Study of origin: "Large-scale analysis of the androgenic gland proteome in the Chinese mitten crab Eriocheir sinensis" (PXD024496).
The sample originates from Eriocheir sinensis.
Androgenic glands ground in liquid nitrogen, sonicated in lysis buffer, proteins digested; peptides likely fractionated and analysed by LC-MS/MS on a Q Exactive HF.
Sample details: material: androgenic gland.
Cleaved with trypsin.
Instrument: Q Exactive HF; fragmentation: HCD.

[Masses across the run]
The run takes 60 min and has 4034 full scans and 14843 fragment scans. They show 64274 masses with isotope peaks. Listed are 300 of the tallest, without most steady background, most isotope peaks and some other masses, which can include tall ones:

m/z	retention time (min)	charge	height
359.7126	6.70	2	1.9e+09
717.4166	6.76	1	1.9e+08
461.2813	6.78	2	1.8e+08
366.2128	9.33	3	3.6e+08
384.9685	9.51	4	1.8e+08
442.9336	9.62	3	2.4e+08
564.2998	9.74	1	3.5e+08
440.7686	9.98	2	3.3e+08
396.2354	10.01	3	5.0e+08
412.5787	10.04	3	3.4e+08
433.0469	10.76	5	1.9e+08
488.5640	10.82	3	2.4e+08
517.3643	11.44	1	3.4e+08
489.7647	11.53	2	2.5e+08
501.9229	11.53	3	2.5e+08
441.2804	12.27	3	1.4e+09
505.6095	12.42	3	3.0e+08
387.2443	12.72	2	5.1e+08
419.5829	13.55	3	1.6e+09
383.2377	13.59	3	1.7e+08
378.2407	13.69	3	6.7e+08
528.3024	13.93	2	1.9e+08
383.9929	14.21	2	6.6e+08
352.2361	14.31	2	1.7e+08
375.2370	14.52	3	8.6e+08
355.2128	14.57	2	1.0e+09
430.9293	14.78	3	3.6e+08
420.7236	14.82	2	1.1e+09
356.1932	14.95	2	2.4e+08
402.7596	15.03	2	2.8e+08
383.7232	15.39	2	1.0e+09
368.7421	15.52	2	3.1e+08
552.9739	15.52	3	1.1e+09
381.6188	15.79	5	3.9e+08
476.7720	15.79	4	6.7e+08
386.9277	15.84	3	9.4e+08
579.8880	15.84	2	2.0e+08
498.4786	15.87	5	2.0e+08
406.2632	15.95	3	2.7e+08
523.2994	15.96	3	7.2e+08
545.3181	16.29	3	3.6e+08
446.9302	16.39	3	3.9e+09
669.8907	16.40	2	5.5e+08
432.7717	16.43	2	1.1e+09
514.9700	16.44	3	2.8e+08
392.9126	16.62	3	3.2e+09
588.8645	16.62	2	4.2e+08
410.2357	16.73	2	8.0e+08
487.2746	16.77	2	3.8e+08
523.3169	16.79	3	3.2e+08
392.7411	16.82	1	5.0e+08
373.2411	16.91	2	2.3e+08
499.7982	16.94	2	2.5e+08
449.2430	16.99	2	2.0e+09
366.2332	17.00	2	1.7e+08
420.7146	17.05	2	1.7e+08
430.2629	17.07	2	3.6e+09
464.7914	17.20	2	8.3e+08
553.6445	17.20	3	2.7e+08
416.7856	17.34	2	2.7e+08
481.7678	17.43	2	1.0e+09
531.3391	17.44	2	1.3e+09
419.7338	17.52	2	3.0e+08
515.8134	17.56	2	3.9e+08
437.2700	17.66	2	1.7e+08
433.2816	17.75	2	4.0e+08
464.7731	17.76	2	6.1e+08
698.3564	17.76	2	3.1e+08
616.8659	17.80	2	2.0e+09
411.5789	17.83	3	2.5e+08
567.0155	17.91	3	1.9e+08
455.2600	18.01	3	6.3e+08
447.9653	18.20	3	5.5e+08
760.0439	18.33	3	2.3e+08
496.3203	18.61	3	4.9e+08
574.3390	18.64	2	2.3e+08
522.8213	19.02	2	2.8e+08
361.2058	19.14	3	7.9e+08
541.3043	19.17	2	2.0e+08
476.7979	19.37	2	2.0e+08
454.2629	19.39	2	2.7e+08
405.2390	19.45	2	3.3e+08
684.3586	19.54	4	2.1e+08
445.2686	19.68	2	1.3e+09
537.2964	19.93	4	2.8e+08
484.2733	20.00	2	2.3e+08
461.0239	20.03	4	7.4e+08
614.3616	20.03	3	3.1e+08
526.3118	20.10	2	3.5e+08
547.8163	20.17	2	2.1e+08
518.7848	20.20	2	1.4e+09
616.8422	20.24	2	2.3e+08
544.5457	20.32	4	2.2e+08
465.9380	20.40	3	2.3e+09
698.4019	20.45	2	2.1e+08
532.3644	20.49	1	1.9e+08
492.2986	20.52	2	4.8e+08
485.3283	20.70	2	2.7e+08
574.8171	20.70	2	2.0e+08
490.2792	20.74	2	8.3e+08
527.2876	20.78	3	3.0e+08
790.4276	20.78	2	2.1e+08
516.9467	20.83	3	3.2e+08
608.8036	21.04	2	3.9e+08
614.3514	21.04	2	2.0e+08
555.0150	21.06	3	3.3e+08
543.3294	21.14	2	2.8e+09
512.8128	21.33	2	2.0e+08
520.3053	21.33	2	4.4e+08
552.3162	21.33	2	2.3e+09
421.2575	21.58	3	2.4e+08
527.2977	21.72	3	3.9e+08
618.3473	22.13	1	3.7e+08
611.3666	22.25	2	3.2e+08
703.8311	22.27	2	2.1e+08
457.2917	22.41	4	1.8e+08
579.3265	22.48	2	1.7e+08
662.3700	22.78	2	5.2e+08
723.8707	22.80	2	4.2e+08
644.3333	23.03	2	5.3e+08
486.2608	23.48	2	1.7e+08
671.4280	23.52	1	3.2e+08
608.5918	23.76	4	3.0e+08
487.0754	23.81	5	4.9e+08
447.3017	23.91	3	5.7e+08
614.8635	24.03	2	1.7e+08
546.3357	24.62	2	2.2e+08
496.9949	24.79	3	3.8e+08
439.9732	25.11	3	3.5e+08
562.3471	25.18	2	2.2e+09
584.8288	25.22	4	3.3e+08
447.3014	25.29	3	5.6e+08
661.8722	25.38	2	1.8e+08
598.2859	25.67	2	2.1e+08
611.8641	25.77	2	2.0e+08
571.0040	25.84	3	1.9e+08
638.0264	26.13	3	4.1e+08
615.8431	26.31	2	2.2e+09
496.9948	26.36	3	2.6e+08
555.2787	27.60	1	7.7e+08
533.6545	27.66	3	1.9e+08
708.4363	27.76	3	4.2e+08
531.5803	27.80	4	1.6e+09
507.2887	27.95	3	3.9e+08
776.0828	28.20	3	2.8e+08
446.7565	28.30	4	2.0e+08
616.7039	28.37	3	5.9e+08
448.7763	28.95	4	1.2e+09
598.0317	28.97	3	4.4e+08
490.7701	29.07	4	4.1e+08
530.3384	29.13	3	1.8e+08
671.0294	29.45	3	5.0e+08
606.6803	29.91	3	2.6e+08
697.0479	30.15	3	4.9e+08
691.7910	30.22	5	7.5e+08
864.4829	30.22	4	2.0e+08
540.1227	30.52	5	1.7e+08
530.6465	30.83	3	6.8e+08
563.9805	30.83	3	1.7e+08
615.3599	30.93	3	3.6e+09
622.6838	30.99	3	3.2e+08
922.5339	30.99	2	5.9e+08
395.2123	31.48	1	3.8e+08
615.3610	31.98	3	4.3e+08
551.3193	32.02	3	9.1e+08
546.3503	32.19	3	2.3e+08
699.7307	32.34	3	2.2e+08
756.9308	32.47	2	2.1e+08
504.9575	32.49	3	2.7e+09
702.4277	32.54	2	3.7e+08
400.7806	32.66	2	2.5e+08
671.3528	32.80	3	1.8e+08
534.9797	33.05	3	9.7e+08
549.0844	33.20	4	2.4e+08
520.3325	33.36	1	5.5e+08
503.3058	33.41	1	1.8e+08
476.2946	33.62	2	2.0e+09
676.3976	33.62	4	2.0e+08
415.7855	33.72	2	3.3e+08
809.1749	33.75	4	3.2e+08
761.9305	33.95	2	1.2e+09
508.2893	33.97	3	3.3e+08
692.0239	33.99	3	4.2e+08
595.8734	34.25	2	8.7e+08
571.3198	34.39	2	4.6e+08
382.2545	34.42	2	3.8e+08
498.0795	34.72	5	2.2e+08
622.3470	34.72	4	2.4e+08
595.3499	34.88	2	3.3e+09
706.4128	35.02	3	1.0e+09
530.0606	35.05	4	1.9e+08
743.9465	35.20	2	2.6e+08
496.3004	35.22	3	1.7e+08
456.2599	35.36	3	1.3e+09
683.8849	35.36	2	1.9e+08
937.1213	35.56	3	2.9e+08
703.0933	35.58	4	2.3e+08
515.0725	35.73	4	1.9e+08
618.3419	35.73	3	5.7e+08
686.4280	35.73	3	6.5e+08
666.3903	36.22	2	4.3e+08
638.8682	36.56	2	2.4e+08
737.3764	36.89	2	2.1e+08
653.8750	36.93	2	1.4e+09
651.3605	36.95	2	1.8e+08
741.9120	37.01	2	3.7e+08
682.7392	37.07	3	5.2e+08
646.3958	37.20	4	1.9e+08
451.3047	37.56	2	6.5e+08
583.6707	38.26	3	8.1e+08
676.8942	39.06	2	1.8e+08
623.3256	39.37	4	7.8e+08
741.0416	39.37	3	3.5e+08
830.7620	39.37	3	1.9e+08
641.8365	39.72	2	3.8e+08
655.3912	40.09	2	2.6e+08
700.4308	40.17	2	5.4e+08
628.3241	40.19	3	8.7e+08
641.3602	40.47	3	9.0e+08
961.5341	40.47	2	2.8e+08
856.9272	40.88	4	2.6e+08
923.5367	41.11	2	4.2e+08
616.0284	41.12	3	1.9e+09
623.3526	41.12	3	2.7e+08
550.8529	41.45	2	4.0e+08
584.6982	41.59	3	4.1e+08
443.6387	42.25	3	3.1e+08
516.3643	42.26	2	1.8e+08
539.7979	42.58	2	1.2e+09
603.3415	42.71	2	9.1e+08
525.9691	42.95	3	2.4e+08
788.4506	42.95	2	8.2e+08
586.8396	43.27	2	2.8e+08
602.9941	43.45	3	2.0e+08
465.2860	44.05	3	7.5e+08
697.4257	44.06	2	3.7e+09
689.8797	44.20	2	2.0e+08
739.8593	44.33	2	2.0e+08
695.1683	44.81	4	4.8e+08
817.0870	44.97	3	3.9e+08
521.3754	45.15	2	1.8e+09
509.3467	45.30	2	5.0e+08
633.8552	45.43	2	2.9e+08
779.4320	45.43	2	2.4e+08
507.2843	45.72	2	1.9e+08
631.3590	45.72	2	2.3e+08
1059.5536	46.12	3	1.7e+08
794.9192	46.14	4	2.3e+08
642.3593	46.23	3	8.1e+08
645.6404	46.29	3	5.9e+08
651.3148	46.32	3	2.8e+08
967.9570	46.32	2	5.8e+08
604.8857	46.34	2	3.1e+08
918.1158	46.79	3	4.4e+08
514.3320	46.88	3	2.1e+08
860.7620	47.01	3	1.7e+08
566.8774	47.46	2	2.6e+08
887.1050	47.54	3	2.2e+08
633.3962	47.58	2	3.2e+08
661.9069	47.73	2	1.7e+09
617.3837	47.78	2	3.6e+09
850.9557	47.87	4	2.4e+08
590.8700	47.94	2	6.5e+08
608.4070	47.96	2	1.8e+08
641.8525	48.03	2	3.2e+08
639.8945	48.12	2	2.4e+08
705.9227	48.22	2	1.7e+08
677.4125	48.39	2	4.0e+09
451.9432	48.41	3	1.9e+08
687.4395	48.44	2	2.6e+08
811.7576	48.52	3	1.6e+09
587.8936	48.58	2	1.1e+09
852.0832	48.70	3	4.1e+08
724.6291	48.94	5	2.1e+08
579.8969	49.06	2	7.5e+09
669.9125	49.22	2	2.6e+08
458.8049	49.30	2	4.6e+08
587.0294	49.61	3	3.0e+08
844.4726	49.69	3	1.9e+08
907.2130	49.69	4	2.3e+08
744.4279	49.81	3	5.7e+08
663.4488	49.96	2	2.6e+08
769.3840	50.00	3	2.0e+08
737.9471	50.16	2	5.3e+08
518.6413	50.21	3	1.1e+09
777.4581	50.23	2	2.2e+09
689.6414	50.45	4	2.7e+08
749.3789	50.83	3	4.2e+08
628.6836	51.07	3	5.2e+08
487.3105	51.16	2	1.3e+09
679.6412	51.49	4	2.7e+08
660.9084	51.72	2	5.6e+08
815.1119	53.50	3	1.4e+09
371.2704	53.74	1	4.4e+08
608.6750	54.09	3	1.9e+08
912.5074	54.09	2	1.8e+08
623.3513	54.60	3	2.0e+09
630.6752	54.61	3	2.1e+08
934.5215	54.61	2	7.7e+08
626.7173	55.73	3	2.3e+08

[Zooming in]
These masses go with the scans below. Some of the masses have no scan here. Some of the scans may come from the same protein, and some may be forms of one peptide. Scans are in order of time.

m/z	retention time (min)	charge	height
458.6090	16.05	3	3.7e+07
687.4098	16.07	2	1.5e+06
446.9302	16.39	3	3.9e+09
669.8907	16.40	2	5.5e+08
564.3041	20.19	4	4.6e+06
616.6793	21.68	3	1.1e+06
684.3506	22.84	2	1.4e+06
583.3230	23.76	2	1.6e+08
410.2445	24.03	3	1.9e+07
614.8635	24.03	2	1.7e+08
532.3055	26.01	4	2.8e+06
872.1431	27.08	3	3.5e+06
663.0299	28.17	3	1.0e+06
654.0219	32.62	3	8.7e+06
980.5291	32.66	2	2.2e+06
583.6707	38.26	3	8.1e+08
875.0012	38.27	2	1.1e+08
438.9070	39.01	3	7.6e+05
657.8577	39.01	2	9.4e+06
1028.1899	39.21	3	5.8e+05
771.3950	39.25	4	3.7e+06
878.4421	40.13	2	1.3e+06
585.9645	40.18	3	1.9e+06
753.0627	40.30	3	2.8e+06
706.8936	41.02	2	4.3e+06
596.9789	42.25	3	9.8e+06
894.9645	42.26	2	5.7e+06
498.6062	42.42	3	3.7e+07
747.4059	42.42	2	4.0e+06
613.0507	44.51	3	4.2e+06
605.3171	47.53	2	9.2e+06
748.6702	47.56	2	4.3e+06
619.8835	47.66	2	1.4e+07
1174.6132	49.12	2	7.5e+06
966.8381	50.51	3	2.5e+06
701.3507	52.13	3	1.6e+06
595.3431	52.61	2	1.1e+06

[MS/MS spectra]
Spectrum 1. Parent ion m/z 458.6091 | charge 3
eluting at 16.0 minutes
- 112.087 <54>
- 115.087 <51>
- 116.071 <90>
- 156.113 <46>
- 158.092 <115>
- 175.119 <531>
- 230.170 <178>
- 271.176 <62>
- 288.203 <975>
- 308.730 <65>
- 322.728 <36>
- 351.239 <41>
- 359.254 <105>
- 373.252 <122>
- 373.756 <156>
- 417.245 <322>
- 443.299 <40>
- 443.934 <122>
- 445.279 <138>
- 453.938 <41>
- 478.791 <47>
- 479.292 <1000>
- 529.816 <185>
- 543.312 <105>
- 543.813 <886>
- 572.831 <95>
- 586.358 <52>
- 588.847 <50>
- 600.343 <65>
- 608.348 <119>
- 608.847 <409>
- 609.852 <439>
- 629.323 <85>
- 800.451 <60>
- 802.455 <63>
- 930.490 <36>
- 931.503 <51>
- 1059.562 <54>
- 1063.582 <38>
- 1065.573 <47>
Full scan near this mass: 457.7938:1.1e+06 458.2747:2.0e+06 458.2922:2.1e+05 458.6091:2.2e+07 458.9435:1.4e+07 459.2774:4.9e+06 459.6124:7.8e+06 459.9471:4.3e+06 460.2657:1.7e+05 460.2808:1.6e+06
Top hit: [TMT6plex]-GK[TMT6plex]TPDEIR
How sure: 95%
From: S-phase kinase-associated protein 1 (I6LKV1, Eriocheir sinensis)
Fragment ions: y(1) (175.119), y(2) (288.203), y(3) (417.245), y(5) (629.323), b(2)++ (322.728), b(3)++ (373.252), b(5)++ (479.292), b(6)++ (543.813), y(1)-NH3 (158.092), y(2)-NH3 (271.176), immonium R-NH3 (112.087), cleaved tag (230.170)

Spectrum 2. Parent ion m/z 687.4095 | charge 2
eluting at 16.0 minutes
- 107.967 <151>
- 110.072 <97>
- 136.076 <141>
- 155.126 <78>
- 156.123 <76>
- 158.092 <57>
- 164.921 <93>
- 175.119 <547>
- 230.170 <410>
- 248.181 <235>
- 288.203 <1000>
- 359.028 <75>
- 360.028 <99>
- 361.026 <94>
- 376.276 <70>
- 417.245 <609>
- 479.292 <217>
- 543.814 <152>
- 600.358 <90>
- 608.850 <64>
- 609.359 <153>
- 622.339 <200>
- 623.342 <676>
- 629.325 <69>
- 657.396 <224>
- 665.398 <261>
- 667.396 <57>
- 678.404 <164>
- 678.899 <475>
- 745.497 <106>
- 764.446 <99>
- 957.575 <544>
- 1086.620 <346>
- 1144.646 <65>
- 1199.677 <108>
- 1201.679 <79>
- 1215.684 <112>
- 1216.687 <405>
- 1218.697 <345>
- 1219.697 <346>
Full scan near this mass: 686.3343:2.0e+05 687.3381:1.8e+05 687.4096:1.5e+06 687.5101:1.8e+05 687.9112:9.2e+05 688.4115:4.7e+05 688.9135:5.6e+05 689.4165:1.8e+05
The same neutral mass as scan 1, in a different charge state and at about the same time. The peaks in common include that scan's b(5)++, b(6)++, y(1), y(2), y(3) and y(5).
Top hit: [TMT6plex]-GK[TMT6plex]TPDEIR
How sure: 85%
From: S-phase kinase-associated protein 1 (I6LKV1, Eriocheir sinensis)
Fragment ions: y(1) (175.119), y(2) (288.203), y(3) (417.245), y(5) (629.325), b(3) (745.497), b(5) (957.575), b(5)++ (479.292), b(6) (1086.620), b(6)++ (543.814), b(7)++ (600.358), y(1)-NH3 (158.092), precursor-H2O++ (678.404), precursor-NH3++ (678.899), cleaved tag (230.170)

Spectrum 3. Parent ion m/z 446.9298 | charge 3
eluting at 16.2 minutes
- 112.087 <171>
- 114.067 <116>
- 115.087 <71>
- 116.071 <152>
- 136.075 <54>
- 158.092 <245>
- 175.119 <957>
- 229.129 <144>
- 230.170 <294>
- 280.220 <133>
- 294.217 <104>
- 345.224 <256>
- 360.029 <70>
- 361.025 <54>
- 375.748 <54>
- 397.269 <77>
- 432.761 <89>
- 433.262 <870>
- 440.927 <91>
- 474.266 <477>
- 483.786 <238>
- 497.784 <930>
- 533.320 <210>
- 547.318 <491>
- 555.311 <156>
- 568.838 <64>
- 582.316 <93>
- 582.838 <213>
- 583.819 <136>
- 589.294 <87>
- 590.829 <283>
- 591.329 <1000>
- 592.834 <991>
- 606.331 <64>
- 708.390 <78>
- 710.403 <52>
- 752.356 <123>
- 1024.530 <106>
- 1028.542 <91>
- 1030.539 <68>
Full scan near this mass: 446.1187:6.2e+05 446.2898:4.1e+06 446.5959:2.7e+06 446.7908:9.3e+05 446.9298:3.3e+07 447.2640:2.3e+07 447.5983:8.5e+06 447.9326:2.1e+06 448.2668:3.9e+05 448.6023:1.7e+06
Top hit: [TMT6plex]-K[TMT6plex]YDEVAR
How sure: 99%
From: Tropomyosin (A4URH3, Eriocheir sinensis)
Fragment ions: y(1) (175.119), y(3) (345.224), y(4) (474.266), y(5) (589.294), y(6) (752.356), b(1)++ (294.217), b(2)++ (375.748), b(3)++ (433.262), b(4)++ (497.784), b(5)++ (547.318), b(6)++ (582.838), y(1)-NH3 (158.092), y(2)-NH3 (229.129), precursor-H2O+++ (440.927), immonium R-NH3 (112.087), immonium Y (136.075), cleaved tag (230.170)

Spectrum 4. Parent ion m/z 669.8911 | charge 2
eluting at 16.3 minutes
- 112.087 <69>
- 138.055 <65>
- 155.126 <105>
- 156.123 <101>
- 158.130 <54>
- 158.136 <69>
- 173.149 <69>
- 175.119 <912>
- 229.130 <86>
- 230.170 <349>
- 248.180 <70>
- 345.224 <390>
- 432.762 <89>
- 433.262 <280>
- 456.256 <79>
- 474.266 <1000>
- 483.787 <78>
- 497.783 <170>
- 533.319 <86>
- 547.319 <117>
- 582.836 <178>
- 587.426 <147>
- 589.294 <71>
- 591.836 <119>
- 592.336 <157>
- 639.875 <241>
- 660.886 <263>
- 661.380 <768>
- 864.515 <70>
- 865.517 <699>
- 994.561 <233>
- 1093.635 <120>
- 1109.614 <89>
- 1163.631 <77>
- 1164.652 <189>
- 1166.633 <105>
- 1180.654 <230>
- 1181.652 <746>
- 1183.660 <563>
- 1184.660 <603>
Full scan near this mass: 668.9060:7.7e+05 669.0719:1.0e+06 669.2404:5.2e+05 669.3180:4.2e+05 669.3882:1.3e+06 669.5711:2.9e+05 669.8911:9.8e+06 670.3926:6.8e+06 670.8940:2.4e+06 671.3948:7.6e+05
Same neutral mass as scan 3, in a different charge state and at about the same time. Shared peaks include scan 3's b(4)++, b(5)++, b(6)++, y(1), y(3), y(4) and y(5).
Top hit: [TMT6plex]-K[TMT6plex]YDEVAR
How sure: 98%
From: Tropomyosin (A4URH3, Eriocheir sinensis)
Fragment ions: y(1) (175.119), y(3) (345.224), y(4) (474.266), y(5) (589.294), b(1) (587.426), b(3) (865.517), b(4) (994.561), b(4)++ (497.783), b(5) (1093.635), b(5)++ (547.319), b(6)++ (582.836), y(2)-NH3 (229.130), y(4)-H2O (456.256), precursor-H2O++ (660.886), precursor-NH3++ (661.380), immonium R-NH3 (112.087), cleaved tag (230.170)

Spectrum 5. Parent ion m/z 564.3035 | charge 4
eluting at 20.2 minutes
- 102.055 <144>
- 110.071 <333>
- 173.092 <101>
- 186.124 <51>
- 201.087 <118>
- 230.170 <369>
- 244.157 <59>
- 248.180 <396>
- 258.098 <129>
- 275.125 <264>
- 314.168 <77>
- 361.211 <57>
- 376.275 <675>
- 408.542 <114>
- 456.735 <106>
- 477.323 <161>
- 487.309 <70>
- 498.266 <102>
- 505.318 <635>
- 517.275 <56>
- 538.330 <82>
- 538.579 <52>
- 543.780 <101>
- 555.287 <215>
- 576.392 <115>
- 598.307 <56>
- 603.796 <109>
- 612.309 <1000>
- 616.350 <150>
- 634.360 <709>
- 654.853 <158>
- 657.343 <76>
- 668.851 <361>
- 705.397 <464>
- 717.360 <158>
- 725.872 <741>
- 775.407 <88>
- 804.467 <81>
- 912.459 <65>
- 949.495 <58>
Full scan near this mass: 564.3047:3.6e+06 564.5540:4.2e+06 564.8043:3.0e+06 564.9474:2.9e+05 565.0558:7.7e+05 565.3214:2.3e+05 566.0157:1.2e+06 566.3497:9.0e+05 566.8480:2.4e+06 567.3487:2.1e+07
Top hit: [TMT6plex]-HHQTYVNNLNVAEEK[TMT6plex]
How sure: 99%
From: Superoxide dismutase (I6VM78, Eriocheir sinensis)
Fragment ions: y(1) (376.275), y(2) (505.318), y(3) (634.360), y(4) (705.397), y(5) (804.467), b(6)++ (498.266), b(7)++ (555.287), b(8)++ (612.309), b(8)+++ (408.542), b(9)++ (668.851), b(10)++ (725.872), b(11)++ (775.407), b(11)+++ (517.275), y(2)-H2O (487.309), y(2)-H2O++ (244.157), y(3)-H2O (616.350), b(8)-NH3++ (603.796), b(10)-NH3++ (717.360), AE-CO internal (173.092), AE internal (201.087), immonium E (102.055), immonium H (110.071), cleaved tag (230.170)

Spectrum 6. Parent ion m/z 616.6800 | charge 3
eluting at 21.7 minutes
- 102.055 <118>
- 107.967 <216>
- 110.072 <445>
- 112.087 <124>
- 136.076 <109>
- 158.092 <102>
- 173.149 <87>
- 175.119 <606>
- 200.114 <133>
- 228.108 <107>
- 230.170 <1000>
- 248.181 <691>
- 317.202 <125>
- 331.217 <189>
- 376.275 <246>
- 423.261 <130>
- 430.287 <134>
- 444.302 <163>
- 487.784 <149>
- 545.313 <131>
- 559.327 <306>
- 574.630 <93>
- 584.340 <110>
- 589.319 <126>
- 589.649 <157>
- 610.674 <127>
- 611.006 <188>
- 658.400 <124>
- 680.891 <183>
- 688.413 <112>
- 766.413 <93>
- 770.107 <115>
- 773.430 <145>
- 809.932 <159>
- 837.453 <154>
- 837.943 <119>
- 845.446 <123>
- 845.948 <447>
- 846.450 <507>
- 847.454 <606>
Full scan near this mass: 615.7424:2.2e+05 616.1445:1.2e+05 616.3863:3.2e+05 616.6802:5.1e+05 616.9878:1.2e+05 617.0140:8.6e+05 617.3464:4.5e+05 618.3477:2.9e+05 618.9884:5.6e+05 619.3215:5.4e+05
Top hit: [TMT6plex]-SLEVSEEK[TMT6plex]ANQR
How sure: 99%
From: Tropomyosin (A4URH3, Eriocheir sinensis)
Fragment ions: y(1) (175.119), y(5)++ (423.261), y(6)++ (487.784), y(11)++ (766.413), b(1) (317.202), b(2) (430.287), b(3) (559.327), b(4) (658.400), b(8)++ (680.891), b(10)++ (773.430), b(11)++ (837.453), y(1)-NH3 (158.092), precursor-H2O+++ (610.674), precursor-NH3+++ (611.006), immonium E (102.055), immonium R-NH3 (112.087), cleaved tag (230.170)

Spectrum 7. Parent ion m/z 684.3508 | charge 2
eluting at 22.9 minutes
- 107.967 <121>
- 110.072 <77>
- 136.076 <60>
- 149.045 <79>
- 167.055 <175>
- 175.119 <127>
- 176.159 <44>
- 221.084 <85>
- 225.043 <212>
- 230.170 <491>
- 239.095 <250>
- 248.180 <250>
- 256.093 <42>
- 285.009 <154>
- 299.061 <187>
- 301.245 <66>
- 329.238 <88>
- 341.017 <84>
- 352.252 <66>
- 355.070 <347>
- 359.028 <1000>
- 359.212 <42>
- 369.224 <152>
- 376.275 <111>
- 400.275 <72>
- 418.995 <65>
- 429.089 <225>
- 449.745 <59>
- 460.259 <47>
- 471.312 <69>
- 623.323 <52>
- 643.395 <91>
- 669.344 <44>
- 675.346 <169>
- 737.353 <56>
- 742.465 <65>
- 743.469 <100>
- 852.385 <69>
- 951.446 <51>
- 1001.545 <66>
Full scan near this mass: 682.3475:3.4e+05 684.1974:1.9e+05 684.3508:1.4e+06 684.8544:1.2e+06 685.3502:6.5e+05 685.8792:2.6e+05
Top hit: none found

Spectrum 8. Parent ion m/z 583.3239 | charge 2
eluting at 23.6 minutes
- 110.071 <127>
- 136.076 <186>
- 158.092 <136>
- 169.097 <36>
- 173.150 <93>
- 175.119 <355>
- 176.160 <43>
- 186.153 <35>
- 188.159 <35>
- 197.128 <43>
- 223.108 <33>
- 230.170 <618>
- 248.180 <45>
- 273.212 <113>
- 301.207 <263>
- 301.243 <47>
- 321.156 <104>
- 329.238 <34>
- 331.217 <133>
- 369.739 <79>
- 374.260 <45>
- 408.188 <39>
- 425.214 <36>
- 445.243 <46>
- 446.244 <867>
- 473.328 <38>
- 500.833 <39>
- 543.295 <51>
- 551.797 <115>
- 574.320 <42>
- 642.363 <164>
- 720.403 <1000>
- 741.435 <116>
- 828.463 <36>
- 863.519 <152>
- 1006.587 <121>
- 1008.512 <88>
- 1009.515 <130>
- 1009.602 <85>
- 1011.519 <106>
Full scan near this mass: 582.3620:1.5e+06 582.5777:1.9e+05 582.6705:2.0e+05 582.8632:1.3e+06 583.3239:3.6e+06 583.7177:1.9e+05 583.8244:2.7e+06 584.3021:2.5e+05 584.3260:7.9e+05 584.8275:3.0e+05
Top hit: [TMT6plex]-TDPVVSYR
How sure: 98%
From: Elongation factor 2 (EF2, I0CF14, Eriocheir sinensis)
Fragment ions: y(1) (175.119), y(3) (425.214), y(6) (720.403), b(1) (331.217), b(2) (446.244), b(3) (543.295), b(4) (642.363), b(5) (741.435), b(6) (828.463), y(1)-NH3 (158.092), y(2)-NH3 (321.156), y(3)-NH3 (408.188), precursor-H2O++ (574.320), PV internal (197.128), immonium Y (136.076), cleaved tag (230.170)

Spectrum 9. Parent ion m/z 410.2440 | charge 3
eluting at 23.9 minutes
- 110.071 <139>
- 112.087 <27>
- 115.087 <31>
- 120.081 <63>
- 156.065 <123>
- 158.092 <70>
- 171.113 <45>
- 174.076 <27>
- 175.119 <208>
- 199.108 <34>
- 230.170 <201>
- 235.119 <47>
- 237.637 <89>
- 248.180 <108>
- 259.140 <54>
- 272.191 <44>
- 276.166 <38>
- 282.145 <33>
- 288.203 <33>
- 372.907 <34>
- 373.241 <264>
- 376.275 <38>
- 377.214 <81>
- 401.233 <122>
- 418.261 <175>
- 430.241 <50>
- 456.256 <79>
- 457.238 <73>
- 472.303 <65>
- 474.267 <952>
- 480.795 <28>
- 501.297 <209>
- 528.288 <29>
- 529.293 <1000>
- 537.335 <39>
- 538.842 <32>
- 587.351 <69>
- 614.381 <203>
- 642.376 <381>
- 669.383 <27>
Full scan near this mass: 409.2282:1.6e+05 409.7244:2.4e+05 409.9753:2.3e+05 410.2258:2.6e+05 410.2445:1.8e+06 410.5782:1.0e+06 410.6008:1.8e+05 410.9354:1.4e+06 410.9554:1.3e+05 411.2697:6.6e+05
Top hit: [TMT6plex]-GGGQIIPTTR
How sure: 99%
From: Elongation factor 2 (EF2, I0CF14, Eriocheir sinensis)
Fragment ions: y(1) (175.119), y(2) (276.166), y(3) (377.214), y(4) (474.267), y(4)++ (237.637), y(5) (587.351), b(3) (401.233), b(4) (529.293), b(5) (642.376), y(1)-NH3 (158.092), y(2)-NH3 (259.140), y(4)-H2O (456.256), y(4)-NH3 (457.238), a(3) (373.241), a(4) (501.297), a(5) (614.381), PT-CO internal (171.113), PT internal (199.108), immonium R-NH3 (112.087), cleaved tag (230.170)

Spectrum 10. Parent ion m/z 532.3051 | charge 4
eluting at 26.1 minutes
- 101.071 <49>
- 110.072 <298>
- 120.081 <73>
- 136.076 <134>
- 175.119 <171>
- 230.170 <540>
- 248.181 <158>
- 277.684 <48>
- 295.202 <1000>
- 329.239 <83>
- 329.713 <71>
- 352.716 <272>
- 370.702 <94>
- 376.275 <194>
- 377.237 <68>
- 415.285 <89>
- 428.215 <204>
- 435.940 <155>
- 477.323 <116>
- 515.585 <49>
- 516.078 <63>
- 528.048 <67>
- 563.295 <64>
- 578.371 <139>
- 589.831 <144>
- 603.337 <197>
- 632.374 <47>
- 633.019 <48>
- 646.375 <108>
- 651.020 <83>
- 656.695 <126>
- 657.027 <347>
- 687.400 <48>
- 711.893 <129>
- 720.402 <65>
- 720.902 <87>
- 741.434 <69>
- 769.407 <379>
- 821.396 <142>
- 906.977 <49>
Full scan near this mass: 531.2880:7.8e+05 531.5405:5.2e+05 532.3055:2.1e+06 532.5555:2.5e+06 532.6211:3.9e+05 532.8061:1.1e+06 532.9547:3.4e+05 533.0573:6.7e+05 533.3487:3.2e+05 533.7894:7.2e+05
Top hit: [TMT6plex]-FTNNDK[TMT6plex]IMN[Deamidated]GK[TMT6plex]R
How sure: 98%
From: Etse (Etse, A0AAU6S4G7, Eriocheir sinensis)
Fragment ions: y(1) (175.119), y(3)++ (295.202), y(4)++ (352.716), y(7)+++ (435.940), b(1) (377.237), b(5) (821.396), b(6)++ (589.831), b(7)++ (646.375), b(8)++ (711.893), b(9)++ (769.407), y(4)-NH3 (687.400), precursor-NH3++++ (528.048), GK[TMT6plex] internal (415.285), immonium F (120.081), cleaved tag (230.170)

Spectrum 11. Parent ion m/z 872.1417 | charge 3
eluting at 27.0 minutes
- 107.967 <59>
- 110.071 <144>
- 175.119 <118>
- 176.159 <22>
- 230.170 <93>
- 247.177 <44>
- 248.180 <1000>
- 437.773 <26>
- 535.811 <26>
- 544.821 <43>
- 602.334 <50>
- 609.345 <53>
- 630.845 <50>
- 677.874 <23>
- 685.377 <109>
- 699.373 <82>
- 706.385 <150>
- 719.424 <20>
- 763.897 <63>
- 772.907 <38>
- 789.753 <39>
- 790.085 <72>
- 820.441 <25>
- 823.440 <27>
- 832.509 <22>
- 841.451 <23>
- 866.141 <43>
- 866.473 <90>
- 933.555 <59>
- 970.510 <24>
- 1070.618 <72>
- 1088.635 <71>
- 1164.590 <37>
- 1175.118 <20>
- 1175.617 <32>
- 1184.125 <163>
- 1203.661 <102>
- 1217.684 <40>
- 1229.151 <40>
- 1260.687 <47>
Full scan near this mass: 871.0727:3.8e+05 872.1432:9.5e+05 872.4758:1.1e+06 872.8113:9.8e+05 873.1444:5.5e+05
Top hit: unassigned

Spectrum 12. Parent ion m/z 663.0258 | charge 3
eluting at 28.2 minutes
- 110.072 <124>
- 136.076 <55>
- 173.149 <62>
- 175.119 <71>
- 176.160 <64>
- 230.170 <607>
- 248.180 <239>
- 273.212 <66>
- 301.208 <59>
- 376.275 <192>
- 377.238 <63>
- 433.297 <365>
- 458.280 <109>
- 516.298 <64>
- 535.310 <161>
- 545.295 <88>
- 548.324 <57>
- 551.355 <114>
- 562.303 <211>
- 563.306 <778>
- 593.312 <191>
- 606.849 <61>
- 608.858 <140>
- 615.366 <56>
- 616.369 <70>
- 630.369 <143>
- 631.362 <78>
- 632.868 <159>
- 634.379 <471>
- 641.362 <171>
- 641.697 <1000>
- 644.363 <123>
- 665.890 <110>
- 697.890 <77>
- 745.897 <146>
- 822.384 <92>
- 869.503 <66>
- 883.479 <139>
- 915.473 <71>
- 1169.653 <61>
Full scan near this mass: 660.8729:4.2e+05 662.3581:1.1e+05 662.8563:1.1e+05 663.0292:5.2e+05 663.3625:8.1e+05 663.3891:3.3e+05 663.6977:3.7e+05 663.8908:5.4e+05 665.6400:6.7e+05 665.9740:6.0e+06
Top hit: [TMT6plex]-FTN[Deamidated]NDK[TMT6plex]IM[Oxidation]N[Deamidated]GK[TMT6plex]
How sure: 65%
From: Etse (Etse, A0AAU6S4G7, Eriocheir sinensis), if the peptide is right
Fragment ions: y(1) (376.275), y(2) (433.297), y(3) (548.324), y(8)++ (697.890), b(1) (377.238), b(3) (593.312), b(5) (822.384), y(4)-CH4SO (631.362), y(8)-CH4SO++ (665.890), precursor-CH4SO+++ (641.697), cleaved tag (230.170)

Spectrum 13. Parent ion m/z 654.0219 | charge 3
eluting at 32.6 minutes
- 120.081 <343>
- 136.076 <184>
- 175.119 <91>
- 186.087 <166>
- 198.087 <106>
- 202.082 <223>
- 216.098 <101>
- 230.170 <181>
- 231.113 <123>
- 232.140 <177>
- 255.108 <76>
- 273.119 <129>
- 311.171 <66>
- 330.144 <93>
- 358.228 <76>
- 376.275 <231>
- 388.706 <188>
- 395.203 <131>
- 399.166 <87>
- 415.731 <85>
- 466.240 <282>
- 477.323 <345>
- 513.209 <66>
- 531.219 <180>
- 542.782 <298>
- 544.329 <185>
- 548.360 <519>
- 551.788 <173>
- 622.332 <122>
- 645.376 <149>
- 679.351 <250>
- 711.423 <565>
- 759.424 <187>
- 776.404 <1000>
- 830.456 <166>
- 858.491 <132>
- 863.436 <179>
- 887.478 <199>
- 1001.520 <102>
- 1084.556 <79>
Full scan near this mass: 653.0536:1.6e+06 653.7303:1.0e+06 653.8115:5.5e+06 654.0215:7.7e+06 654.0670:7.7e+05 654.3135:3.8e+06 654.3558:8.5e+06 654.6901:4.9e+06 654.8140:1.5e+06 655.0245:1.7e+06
Top hit: [TMT6plex]-QSVTNAGNTFYATK[TMT6plex]
How sure: 99%
From: Heat shock protein 70 (HSP70, A0A158SHM0, Eriocheir sinensis)
Fragment ions: y(1) (376.275), y(2) (477.323), y(3) (548.360), y(4) (711.423), y(5) (858.491), b(1) (358.228), b(3) (544.329), b(4) (645.376), b(5) (759.424), b(6) (830.456), b(7) (887.478), b(8) (1001.520), b(9)-H2O (1084.556), NA internal (186.087), TN-H2O internal (198.087), TN internal (216.098), GNT-H2O internal (255.108), GNT internal (273.119), immonium F (120.081), immonium Y (136.076), cleaved tag (230.170)

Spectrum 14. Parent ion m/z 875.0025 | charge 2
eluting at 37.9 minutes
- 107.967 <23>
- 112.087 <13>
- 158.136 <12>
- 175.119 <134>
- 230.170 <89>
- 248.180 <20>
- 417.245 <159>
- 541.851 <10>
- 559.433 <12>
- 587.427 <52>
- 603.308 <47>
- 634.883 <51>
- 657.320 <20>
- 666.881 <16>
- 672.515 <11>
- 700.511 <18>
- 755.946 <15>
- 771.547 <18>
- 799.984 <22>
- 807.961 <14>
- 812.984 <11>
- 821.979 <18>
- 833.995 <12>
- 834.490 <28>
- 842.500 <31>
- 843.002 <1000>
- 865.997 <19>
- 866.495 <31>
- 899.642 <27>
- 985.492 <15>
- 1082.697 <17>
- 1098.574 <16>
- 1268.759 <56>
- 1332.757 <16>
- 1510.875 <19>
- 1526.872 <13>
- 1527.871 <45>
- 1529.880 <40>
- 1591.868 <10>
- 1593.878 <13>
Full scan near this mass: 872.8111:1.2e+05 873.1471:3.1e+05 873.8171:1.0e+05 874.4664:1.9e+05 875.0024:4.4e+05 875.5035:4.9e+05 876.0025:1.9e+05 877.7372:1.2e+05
Top hit: [TMT6plex]-K[TMT6plex]LAM[Oxidation]VEADLER
How sure: 99%
From: Tropomyosin (A4URH3, Eriocheir sinensis)
Fragment ions: y(1) (175.119), y(3) (417.245), y(5) (603.308), b(1) (587.427), b(2) (700.511), b(3) (771.547), b(8) (1332.757), b(8)++ (666.881), y(9)-CH4SO (985.492), y(10)-CH4SO (1098.574), b(6)-CH4SO (1082.697), b(8)-CH4SO (1268.759), a(1) (559.433), a(2) (672.515), precursor-CH4SO++ (843.002), precursor-H2O++ (865.997), precursor-NH3++ (866.495), immonium R-NH3 (112.087), cleaved tag (230.170)

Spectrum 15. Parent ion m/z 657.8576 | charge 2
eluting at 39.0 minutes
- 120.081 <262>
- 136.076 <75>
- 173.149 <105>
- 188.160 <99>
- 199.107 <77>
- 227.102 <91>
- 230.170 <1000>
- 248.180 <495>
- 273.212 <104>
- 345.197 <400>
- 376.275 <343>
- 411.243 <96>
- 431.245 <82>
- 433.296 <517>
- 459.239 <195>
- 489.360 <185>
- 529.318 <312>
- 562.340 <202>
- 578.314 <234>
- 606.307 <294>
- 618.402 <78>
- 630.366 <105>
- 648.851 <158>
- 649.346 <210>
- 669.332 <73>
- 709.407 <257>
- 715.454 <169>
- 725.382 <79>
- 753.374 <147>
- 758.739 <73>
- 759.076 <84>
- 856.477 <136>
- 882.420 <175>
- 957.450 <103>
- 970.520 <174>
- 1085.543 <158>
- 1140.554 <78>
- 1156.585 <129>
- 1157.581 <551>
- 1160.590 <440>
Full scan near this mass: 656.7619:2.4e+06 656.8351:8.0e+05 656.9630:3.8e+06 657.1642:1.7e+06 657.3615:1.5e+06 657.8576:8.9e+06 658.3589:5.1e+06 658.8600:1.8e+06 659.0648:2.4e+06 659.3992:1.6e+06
Top hit: [TMT6plex]-DNFFEGK[TMT6plex]
How sure: 99%
From: Glycogen phosphorylase, muscle form (PYGM, P00489, Oryctolagus cuniculus), a common contaminant
Fragment ions: y(1) (376.275), y(2) (433.296), y(3) (562.340), y(4) (709.407), y(5) (856.477), y(6) (970.520), b(1) (345.197), b(2) (459.239), b(3) (606.307), b(4) (753.374), b(5) (882.420), a(2) (431.245), a(3) (578.314), a(4) (725.382), precursor-H2O++ (648.851), precursor-NH3++ (649.346), immonium F (120.081), cleaved tag (230.170)

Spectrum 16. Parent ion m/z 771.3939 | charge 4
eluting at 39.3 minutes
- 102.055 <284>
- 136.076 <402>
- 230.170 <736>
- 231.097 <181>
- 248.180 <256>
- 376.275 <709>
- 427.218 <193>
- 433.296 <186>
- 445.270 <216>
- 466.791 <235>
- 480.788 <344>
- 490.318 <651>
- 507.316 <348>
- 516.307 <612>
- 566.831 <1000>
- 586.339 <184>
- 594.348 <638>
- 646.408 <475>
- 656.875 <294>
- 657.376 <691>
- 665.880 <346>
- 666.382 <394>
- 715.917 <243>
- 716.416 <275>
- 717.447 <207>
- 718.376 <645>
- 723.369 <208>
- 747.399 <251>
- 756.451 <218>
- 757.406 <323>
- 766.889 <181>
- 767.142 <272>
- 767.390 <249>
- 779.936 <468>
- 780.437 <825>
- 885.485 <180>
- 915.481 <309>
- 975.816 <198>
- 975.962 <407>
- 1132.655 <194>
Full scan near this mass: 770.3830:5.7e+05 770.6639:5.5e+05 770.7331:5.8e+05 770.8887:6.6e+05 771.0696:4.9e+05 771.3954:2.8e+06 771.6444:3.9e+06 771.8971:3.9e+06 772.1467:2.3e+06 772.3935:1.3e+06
Top hit: [TMT6plex]-K[TMT6plex]MGNAATPTVEITEEDGTYSMK[TMT6plex] plus a sodium ion in place of a proton (+21.982 Da), site not determined
How sure: 90%
From: Fatty acid binding protein (FABP, F1B289, Eriocheir sinensis)
Fragment ions: y(1) (376.275), y(2) (507.316), y(3) (594.348), y(4) (757.406), y(6) (915.481), y(15)++ (975.962), b(4)++ (445.270), b(5)++ (480.788), b(6)++ (516.307), b(7) (1132.655), b(7)++ (566.831), b(9)++ (665.880), b(11)++ (779.936), b(9)-H2O++ (656.875), precursor-H2O++++ (766.889), precursor-NH3++++ (767.142), PTVE internal (427.218), immonium E (102.055), immonium Y (136.076), cleaved tag (230.170), b(9)++ isotope (666.382), precursor-NH3++++ isotope (767.390), b(11)++ isotope (780.437)

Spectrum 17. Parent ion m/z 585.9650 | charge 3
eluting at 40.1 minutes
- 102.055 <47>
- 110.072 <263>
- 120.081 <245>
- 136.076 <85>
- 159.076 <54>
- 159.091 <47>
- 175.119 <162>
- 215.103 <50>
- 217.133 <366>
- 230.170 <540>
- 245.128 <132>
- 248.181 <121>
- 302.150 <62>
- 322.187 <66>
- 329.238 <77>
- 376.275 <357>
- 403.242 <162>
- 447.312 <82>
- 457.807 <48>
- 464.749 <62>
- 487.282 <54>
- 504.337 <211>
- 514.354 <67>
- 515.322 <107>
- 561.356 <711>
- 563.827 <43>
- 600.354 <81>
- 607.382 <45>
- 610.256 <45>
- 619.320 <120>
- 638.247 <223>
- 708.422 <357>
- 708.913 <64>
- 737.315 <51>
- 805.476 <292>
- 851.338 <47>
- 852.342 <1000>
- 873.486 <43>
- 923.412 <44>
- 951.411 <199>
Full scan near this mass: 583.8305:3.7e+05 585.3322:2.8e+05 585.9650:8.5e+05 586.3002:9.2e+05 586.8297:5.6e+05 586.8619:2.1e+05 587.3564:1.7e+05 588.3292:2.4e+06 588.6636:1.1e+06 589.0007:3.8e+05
Top hit: [TMT6plex]-C[Carbamidomethyl]SC[Carbamidomethyl]VDVPFGGAK[TMT6plex] at M+1
How sure: 90%
From: glutamate dehydrogenase [NAD(P)(+)] (G3M5H4, Eriocheir sinensis)
Fragment ions: y(1) (376.275), y(2) (447.312), y(3) (504.337), y(4) (561.356), y(5) (708.422), y(6) (805.476), y(6)++ (403.242), PFG internal (302.150), immonium F (120.081), cleaved tag (230.170)

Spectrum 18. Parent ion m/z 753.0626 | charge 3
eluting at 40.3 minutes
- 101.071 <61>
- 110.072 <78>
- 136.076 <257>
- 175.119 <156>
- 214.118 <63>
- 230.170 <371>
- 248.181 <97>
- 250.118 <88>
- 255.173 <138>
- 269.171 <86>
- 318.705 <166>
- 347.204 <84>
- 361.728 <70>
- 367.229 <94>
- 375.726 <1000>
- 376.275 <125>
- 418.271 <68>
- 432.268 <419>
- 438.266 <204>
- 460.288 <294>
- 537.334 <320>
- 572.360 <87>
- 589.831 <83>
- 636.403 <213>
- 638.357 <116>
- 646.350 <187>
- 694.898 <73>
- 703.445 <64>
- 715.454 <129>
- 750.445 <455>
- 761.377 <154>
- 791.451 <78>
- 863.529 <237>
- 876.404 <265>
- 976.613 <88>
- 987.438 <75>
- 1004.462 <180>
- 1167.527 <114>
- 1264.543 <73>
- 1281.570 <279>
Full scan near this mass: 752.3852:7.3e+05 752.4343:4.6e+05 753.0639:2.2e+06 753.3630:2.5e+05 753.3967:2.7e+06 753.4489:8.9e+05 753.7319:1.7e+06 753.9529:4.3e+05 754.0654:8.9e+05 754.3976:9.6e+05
Top hit: [TMT6plex]-HAVVNLINYQDDADLATR
How sure: 99%
From: Armadillo segment polarity protein (A0A6M8PX81, Eriocheir sinensis)
Fragment ions: y(1) (175.119), y(3) (347.204), y(4) (460.288), y(6) (646.350), y(7) (761.377), y(8) (876.404), y(9) (1004.462), y(10) (1167.527), y(11) (1281.570), b(1) (367.229), b(2) (438.266), b(3) (537.334), b(3)++ (269.171), b(4) (636.403), b(4)++ (318.705), b(5) (750.445), b(5)++ (375.726), b(6) (863.529), b(6)++ (432.268), b(7) (976.613), y(9)-NH3 (987.438), y(11)-NH3 (1264.543), VN internal (214.118), immonium Q (101.071), immonium H (110.072), immonium Y (136.076), cleaved tag (230.170)

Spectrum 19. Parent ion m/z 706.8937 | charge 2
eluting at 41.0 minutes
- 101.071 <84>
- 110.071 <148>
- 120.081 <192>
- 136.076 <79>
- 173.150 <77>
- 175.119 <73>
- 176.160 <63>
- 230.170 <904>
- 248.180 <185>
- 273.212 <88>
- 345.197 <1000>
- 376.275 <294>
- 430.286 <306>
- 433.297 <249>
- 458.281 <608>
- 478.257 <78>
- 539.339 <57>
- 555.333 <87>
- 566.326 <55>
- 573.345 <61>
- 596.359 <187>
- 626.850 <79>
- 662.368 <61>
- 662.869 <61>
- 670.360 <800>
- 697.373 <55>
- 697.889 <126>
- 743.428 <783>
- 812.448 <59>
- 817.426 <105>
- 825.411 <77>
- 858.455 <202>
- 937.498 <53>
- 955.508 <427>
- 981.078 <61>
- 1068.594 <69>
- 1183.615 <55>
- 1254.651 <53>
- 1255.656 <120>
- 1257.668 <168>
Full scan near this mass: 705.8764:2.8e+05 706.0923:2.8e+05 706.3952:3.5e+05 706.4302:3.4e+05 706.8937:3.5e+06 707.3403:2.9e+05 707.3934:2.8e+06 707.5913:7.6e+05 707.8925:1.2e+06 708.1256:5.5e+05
Top hit: [TMT6plex]-DLPN[Deamidated]FYGK[TMT6plex]
How sure: 99%
From: Hemocyanin subunit 1 (A0A8K1X2Y2, Eriocheir sinensis)
Fragment ions: y(1) (376.275), y(2) (433.297), y(3) (596.359), y(4) (743.428), y(5) (858.455), y(6) (955.508), y(6)++ (478.257), y(7) (1068.594), b(1) (345.197), b(2) (458.281), b(3) (555.333), b(4) (670.360), b(5) (817.426), a(2) (430.286), precursor-H2O++ (697.889), immonium F (120.081), immonium Y (136.076), cleaved tag (230.170)

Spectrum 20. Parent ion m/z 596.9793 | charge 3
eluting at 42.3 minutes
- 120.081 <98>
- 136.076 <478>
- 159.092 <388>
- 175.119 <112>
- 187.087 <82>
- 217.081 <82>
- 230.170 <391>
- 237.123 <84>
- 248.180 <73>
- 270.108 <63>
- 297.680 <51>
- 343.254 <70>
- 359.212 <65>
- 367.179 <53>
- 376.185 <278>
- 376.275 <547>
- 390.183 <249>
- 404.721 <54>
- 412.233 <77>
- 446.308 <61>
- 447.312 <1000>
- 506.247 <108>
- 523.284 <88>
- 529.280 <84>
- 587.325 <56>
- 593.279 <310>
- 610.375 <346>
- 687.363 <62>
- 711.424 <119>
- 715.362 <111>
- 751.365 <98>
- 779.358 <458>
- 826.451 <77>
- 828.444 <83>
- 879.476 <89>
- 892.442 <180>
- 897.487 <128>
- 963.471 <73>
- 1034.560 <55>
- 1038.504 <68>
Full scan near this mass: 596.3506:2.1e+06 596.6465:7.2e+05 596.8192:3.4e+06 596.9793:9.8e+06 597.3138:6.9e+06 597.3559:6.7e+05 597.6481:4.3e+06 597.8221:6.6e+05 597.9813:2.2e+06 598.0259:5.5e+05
Top hit: [TMT6plex]-EM[Oxidation]SWIADTYAK[TMT6plex]
How sure: 99%
From: glutamate dehydrogenase [NAD(P)(+)] (G3M5H4, Eriocheir sinensis)
Fragment ions: y(1) (376.275), y(2) (447.312), y(3) (610.375), y(4) (711.424), y(5) (826.451), y(6) (897.487), b(1) (359.212), b(2) (506.247), b(3) (593.279), b(4) (779.358), b(5) (892.442), b(6) (963.471), y(5)-H2O++ (404.721), y(6)-H2O (879.476), b(3)-CH4SO (529.280), b(4)-CH4SO (715.362), b(5)-CH4SO (828.444), a(4) (751.365), DT internal (217.081), immonium Y (136.076), immonium W (159.092), cleaved tag (230.170)

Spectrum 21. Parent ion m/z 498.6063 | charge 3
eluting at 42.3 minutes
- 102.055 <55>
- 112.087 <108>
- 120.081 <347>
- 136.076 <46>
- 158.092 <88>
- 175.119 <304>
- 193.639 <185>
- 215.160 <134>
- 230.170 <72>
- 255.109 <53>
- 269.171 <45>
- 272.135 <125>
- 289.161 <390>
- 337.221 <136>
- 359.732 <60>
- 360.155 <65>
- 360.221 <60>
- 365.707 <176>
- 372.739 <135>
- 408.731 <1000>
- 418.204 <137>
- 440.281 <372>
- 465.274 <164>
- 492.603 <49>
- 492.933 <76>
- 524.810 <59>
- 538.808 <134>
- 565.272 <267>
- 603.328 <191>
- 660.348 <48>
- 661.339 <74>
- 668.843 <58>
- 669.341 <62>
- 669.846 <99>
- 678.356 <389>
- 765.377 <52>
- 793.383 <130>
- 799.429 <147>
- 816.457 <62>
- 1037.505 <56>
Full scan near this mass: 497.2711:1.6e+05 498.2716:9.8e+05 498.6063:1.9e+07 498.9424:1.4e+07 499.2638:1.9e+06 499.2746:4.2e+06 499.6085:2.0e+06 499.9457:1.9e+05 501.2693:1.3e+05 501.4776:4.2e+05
Top hit: [TMT6plex]-RAPFDLFENR
How sure: 99%
From: Heat shock protein 83 (I6LKT2, Eriocheir sinensis)
Fragment ions: y(1) (175.119), y(2) (289.161), y(3) (418.204), y(4) (565.272), y(5) (678.356), y(6) (793.383), y(8) (1037.505), b(1)++ (193.639), b(5) (816.457), b(5)++ (408.731), b(6)++ (465.274), b(7)++ (538.808), b(8)++ (603.328), b(9)++ (660.348), y(1)-NH3 (158.092), y(2)-NH3 (272.135), b(2)-NH3 (440.281), b(3)-NH3++ (269.171), b(5)-NH3 (799.429), precursor-H2O+++ (492.603), precursor-NH3+++ (492.933), PFD internal (360.155), immonium E (102.055), immonium R-NH3 (112.087), immonium F (120.081), cleaved tag (230.170)

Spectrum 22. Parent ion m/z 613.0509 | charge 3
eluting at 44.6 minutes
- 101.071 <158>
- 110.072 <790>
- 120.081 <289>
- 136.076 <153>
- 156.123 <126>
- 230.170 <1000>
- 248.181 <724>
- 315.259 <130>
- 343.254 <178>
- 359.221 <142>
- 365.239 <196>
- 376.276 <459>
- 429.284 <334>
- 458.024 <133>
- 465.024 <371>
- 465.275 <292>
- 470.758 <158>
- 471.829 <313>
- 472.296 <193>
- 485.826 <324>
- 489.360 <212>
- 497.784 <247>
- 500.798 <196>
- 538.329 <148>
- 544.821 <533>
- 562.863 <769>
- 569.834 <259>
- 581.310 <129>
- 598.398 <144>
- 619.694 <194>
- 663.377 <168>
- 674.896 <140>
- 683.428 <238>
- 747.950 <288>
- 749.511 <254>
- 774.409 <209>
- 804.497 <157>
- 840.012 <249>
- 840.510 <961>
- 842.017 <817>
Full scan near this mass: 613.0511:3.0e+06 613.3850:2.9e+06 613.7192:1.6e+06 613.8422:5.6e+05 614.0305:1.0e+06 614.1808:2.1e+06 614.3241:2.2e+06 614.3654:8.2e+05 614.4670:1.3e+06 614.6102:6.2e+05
Top hit: [TMT6plex]-LESGK[TMT6plex]DLFIK[TMT6plex]
How sure: 98%
From: Heat shock protein 83 (I6LKT2, Eriocheir sinensis)
Fragment ions: y(1) (376.276), y(2) (489.360), y(4) (749.511), y(8)++ (683.428), y(9)++ (747.950), b(1) (343.254), b(2) (472.296), b(6)++ (544.821), b(8)++ (674.896), a(1) (315.259), immonium F (120.081), cleaved tag (230.170)

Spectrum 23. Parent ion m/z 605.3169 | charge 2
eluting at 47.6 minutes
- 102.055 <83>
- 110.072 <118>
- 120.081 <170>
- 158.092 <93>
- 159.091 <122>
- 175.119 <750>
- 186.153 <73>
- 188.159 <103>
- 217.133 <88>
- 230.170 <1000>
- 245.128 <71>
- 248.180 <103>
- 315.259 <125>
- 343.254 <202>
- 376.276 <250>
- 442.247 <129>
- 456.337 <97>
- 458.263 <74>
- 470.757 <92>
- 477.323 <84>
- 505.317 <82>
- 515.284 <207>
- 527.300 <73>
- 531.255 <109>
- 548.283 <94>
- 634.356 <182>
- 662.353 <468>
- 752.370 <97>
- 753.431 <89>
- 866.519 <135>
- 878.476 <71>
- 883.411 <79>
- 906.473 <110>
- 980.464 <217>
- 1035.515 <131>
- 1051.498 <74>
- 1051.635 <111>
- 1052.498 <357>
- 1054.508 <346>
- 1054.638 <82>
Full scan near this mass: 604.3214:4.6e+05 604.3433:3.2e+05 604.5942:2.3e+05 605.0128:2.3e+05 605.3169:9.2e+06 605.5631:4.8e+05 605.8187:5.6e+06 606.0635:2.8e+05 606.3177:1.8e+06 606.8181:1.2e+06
Top hit: [TMT6plex]-PMGFPFER
How sure: 99%
From: Hemocyanin subunit 1 (A0A8K1X2Y2, Eriocheir sinensis)
Fragment ions: y(1) (175.119), y(4) (548.283), y(6) (752.370), y(7) (883.411), b(2) (458.263), b(3) (515.284), b(4) (662.353), b(6) (906.473), b(7) (1035.515), y(1)-NH3 (158.092), y(4)-NH3 (531.255), a(4) (634.356), a(6) (878.476), immonium E (102.055), immonium F (120.081), cleaved tag (230.170)

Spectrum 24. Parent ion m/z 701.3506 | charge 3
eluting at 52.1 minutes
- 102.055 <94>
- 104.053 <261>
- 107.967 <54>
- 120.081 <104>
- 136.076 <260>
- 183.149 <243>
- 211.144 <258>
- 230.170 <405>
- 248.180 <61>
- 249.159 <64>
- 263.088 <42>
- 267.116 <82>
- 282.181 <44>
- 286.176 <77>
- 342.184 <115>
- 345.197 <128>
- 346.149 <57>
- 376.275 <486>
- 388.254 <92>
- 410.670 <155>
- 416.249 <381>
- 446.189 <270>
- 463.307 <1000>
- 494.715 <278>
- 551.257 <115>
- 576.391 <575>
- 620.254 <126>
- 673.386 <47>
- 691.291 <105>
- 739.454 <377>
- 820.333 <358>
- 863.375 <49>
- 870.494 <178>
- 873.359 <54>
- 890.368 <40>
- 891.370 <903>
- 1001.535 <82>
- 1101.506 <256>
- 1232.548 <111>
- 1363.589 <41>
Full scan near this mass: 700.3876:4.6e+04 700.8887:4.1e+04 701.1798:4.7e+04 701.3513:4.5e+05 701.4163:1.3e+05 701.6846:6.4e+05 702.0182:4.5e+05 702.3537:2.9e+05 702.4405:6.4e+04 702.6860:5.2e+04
Top hit: [TMT6plex]-N[Deamidated]C[Carbamidomethyl]DAEAPLMMYISK[TMT6plex]
How sure: 99%
From: Elongation factor 2 (EF2, I0CF14, Eriocheir sinensis)
Fragment ions: y(1) (376.275), y(2) (463.307), y(3) (576.391), y(4) (739.454), y(5) (870.494), y(6) (1001.535), b(1) (345.197), b(3) (620.254), b(4) (691.291), b(5) (820.333), b(6) (891.370), b(8) (1101.506), b(9) (1232.548), b(10) (1363.589), b(6)-H2O (873.359), a(6) (863.375), PL-CO internal (183.149), PL internal (211.144), MM internal (263.088), APL internal (282.181), PLM internal (342.184), immonium E (102.055), immonium M (104.053), immonium Y (136.076), cleaved tag (230.170)

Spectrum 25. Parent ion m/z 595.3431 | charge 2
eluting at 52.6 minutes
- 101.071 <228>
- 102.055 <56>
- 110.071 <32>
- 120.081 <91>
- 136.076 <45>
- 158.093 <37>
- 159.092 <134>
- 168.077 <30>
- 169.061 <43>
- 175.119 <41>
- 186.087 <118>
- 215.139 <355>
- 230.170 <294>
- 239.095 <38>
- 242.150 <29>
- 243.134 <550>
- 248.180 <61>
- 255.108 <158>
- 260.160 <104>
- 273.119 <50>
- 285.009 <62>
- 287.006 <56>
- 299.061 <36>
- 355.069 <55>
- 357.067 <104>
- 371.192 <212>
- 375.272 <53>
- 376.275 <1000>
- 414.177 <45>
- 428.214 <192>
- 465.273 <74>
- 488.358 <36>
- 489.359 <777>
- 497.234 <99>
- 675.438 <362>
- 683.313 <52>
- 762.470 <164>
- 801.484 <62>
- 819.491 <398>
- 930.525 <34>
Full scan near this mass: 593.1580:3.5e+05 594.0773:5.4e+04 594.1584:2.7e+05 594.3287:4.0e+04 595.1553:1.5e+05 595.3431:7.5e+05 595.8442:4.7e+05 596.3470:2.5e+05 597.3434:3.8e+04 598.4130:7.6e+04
Top hit: ELQGSWIK[TMT6plex]
How sure: 99%
From: Etse (Etse, A0AAU6S4G7, Eriocheir sinensis)
Fragment ions: y(1) (376.275), y(2) (489.359), y(3) (675.438), y(4) (762.470), y(5) (819.491), b(2) (243.134), b(3) (371.192), b(4) (428.214), y(5)-H2O (801.484), y(6)-NH3 (930.525), y(6)-H2O++ (465.273), b(5)-H2O (497.234), b(6)-H2O (683.313), a(1) (102.055), a(2) (215.139), QG-CO internal (158.093), QG internal (186.087), LQ internal (242.150), QGS-H2O internal (255.108), QGS internal (273.119), immonium Q (101.071), immonium W (159.092), cleaved tag (230.170)

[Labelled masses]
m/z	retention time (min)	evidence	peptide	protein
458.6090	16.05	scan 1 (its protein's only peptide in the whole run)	[TMT6plex]-GK[TMT6plex]TPDEIR	S-phase kinase-associated protein 1 (I6LKV1) (rests on one peptide)
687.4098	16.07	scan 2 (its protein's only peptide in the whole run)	[TMT6plex]-GK[TMT6plex]TPDEIR	S-phase kinase-associated protein 1 (I6LKV1) (rests on one peptide)
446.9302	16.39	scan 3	[TMT6plex]-K[TMT6plex]YDEVAR	Tropomyosin (A4URH3)
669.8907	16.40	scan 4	[TMT6plex]-K[TMT6plex]YDEVAR	Tropomyosin (A4URH3)
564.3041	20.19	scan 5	[TMT6plex]-HHQTYVNNLNVAEEK[TMT6plex]	Superoxide dismutase (I6VM78)
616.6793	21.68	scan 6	[TMT6plex]-SLEVSEEK[TMT6plex]ANQR	Tropomyosin (A4URH3)
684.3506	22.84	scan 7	unknown	-
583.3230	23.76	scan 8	[TMT6plex]-TDPVVSYR	EF2
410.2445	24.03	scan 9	[TMT6plex]-GGGQIIPTTR	EF2
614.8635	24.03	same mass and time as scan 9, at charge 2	[TMT6plex]-GGGQIIPTTR	EF2
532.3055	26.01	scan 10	[TMT6plex]-FTNNDK[TMT6plex]IMN[Deamidated]GK[TMT6plex]R	Etse
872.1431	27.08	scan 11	unknown	-
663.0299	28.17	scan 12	[TMT6plex]-FTN[Deamidated]NDK[TMT6plex]IM[Oxidation]N[Deamidated]GK[TMT6plex] (uncertain)	Etse, if the peptide is right
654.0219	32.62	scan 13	[TMT6plex]-QSVTNAGNTFYATK[TMT6plex]	HSP70
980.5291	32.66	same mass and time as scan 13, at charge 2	[TMT6plex]-QSVTNAGNTFYATK[TMT6plex]	HSP70
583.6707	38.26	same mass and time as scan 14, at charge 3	[TMT6plex]-K[TMT6plex]LAM[Oxidation]VEADLER	Tropomyosin (A4URH3)
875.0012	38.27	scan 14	[TMT6plex]-K[TMT6plex]LAM[Oxidation]VEADLER	Tropomyosin (A4URH3)
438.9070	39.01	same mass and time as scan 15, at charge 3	[TMT6plex]-DNFFEGK[TMT6plex]	PYGM of Oryctolagus cuniculus, a contaminant
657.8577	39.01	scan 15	[TMT6plex]-DNFFEGK[TMT6plex]	PYGM of Oryctolagus cuniculus, a contaminant
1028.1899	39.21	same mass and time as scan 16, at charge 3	[TMT6plex]-K[TMT6plex]MGNAATPTVEITEEDGTYSMK[TMT6plex] + a sodium ion in place of a proton (+21.982 Da) (site open)	FABP
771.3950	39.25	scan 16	[TMT6plex]-K[TMT6plex]MGNAATPTVEITEEDGTYSMK[TMT6plex] + a sodium ion in place of a proton (+21.982 Da) (site open)	FABP
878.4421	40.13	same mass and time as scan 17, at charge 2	[TMT6plex]-C[Carbamidomethyl]SC[Carbamidomethyl]VDVPFGGAK[TMT6plex] at M+1	glutamate dehydrogenase [NAD(P)(+)] (G3M5H4)
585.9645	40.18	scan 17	[TMT6plex]-C[Carbamidomethyl]SC[Carbamidomethyl]VDVPFGGAK[TMT6plex] at M+1	glutamate dehydrogenase [NAD(P)(+)] (G3M5H4)
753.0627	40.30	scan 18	[TMT6plex]-HAVVNLINYQDDADLATR	Armadillo segment polarity protein (A0A6M8PX81)
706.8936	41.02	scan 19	[TMT6plex]-DLPN[Deamidated]FYGK[TMT6plex]	Hemocyanin subunit 1 (A0A8K1X2Y2)
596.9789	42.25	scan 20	[TMT6plex]-EM[Oxidation]SWIADTYAK[TMT6plex]	glutamate dehydrogenase [NAD(P)(+)] (G3M5H4)
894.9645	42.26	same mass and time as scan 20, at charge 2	[TMT6plex]-EM[Oxidation]SWIADTYAK[TMT6plex]	glutamate dehydrogenase [NAD(P)(+)] (G3M5H4)
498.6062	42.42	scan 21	[TMT6plex]-RAPFDLFENR	Heat shock protein 83 (I6LKT2)
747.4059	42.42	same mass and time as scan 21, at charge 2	[TMT6plex]-RAPFDLFENR	Heat shock protein 83 (I6LKT2)
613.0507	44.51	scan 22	[TMT6plex]-LESGK[TMT6plex]DLFIK[TMT6plex]	Heat shock protein 83 (I6LKT2)
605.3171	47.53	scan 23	[TMT6plex]-PMGFPFER	Hemocyanin subunit 1 (A0A8K1X2Y2)
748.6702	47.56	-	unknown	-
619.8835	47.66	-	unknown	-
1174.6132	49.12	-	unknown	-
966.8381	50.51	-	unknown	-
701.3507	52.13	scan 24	[TMT6plex]-N[Deamidated]C[Carbamidomethyl]DAEAPLMMYISK[TMT6plex]	EF2
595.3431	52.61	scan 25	ELQGSWIK[TMT6plex]	Etse

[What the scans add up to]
- Scans 3, 4, 6 and 14: 3 peptides of Tropomyosin (A4URH3, Eriocheir sinensis). These scans cover residues 161-178 and 206-217 of its 284 residues.
- Scans 8, 9 and 24: 3 peptides of Elongation factor 2 (EF2, I0CF14, Eriocheir sinensis). These scans cover residues 373-386, 559-566 and 703-712 of its 846 residues.
- Scans 10 and 25: 2 peptides of Etse (Etse, A0AAU6S4G7, Eriocheir sinensis). These scans cover residues 256-267 and 1002-1009 of its 1198 residues. Scan 12 may belong here too.
- Scans 17 and 20: 2 peptides of glutamate dehydrogenase [NAD(P)(+)] (G3M5H4, Eriocheir sinensis). These scans cover residues 177-188 and 237-247 of its 564 residues.
- Scans 19 and 23: 2 peptides of Hemocyanin subunit 1 (A0A8K1X2Y2, Eriocheir sinensis). These scans cover residues 615-622 and 632-639 of its 649 residues.
- Scans 21 and 22: 2 peptides of Heat shock protein 83 (I6LKT2, Eriocheir sinensis). These scans cover residues 63-72 and 333-342 of its 718 residues.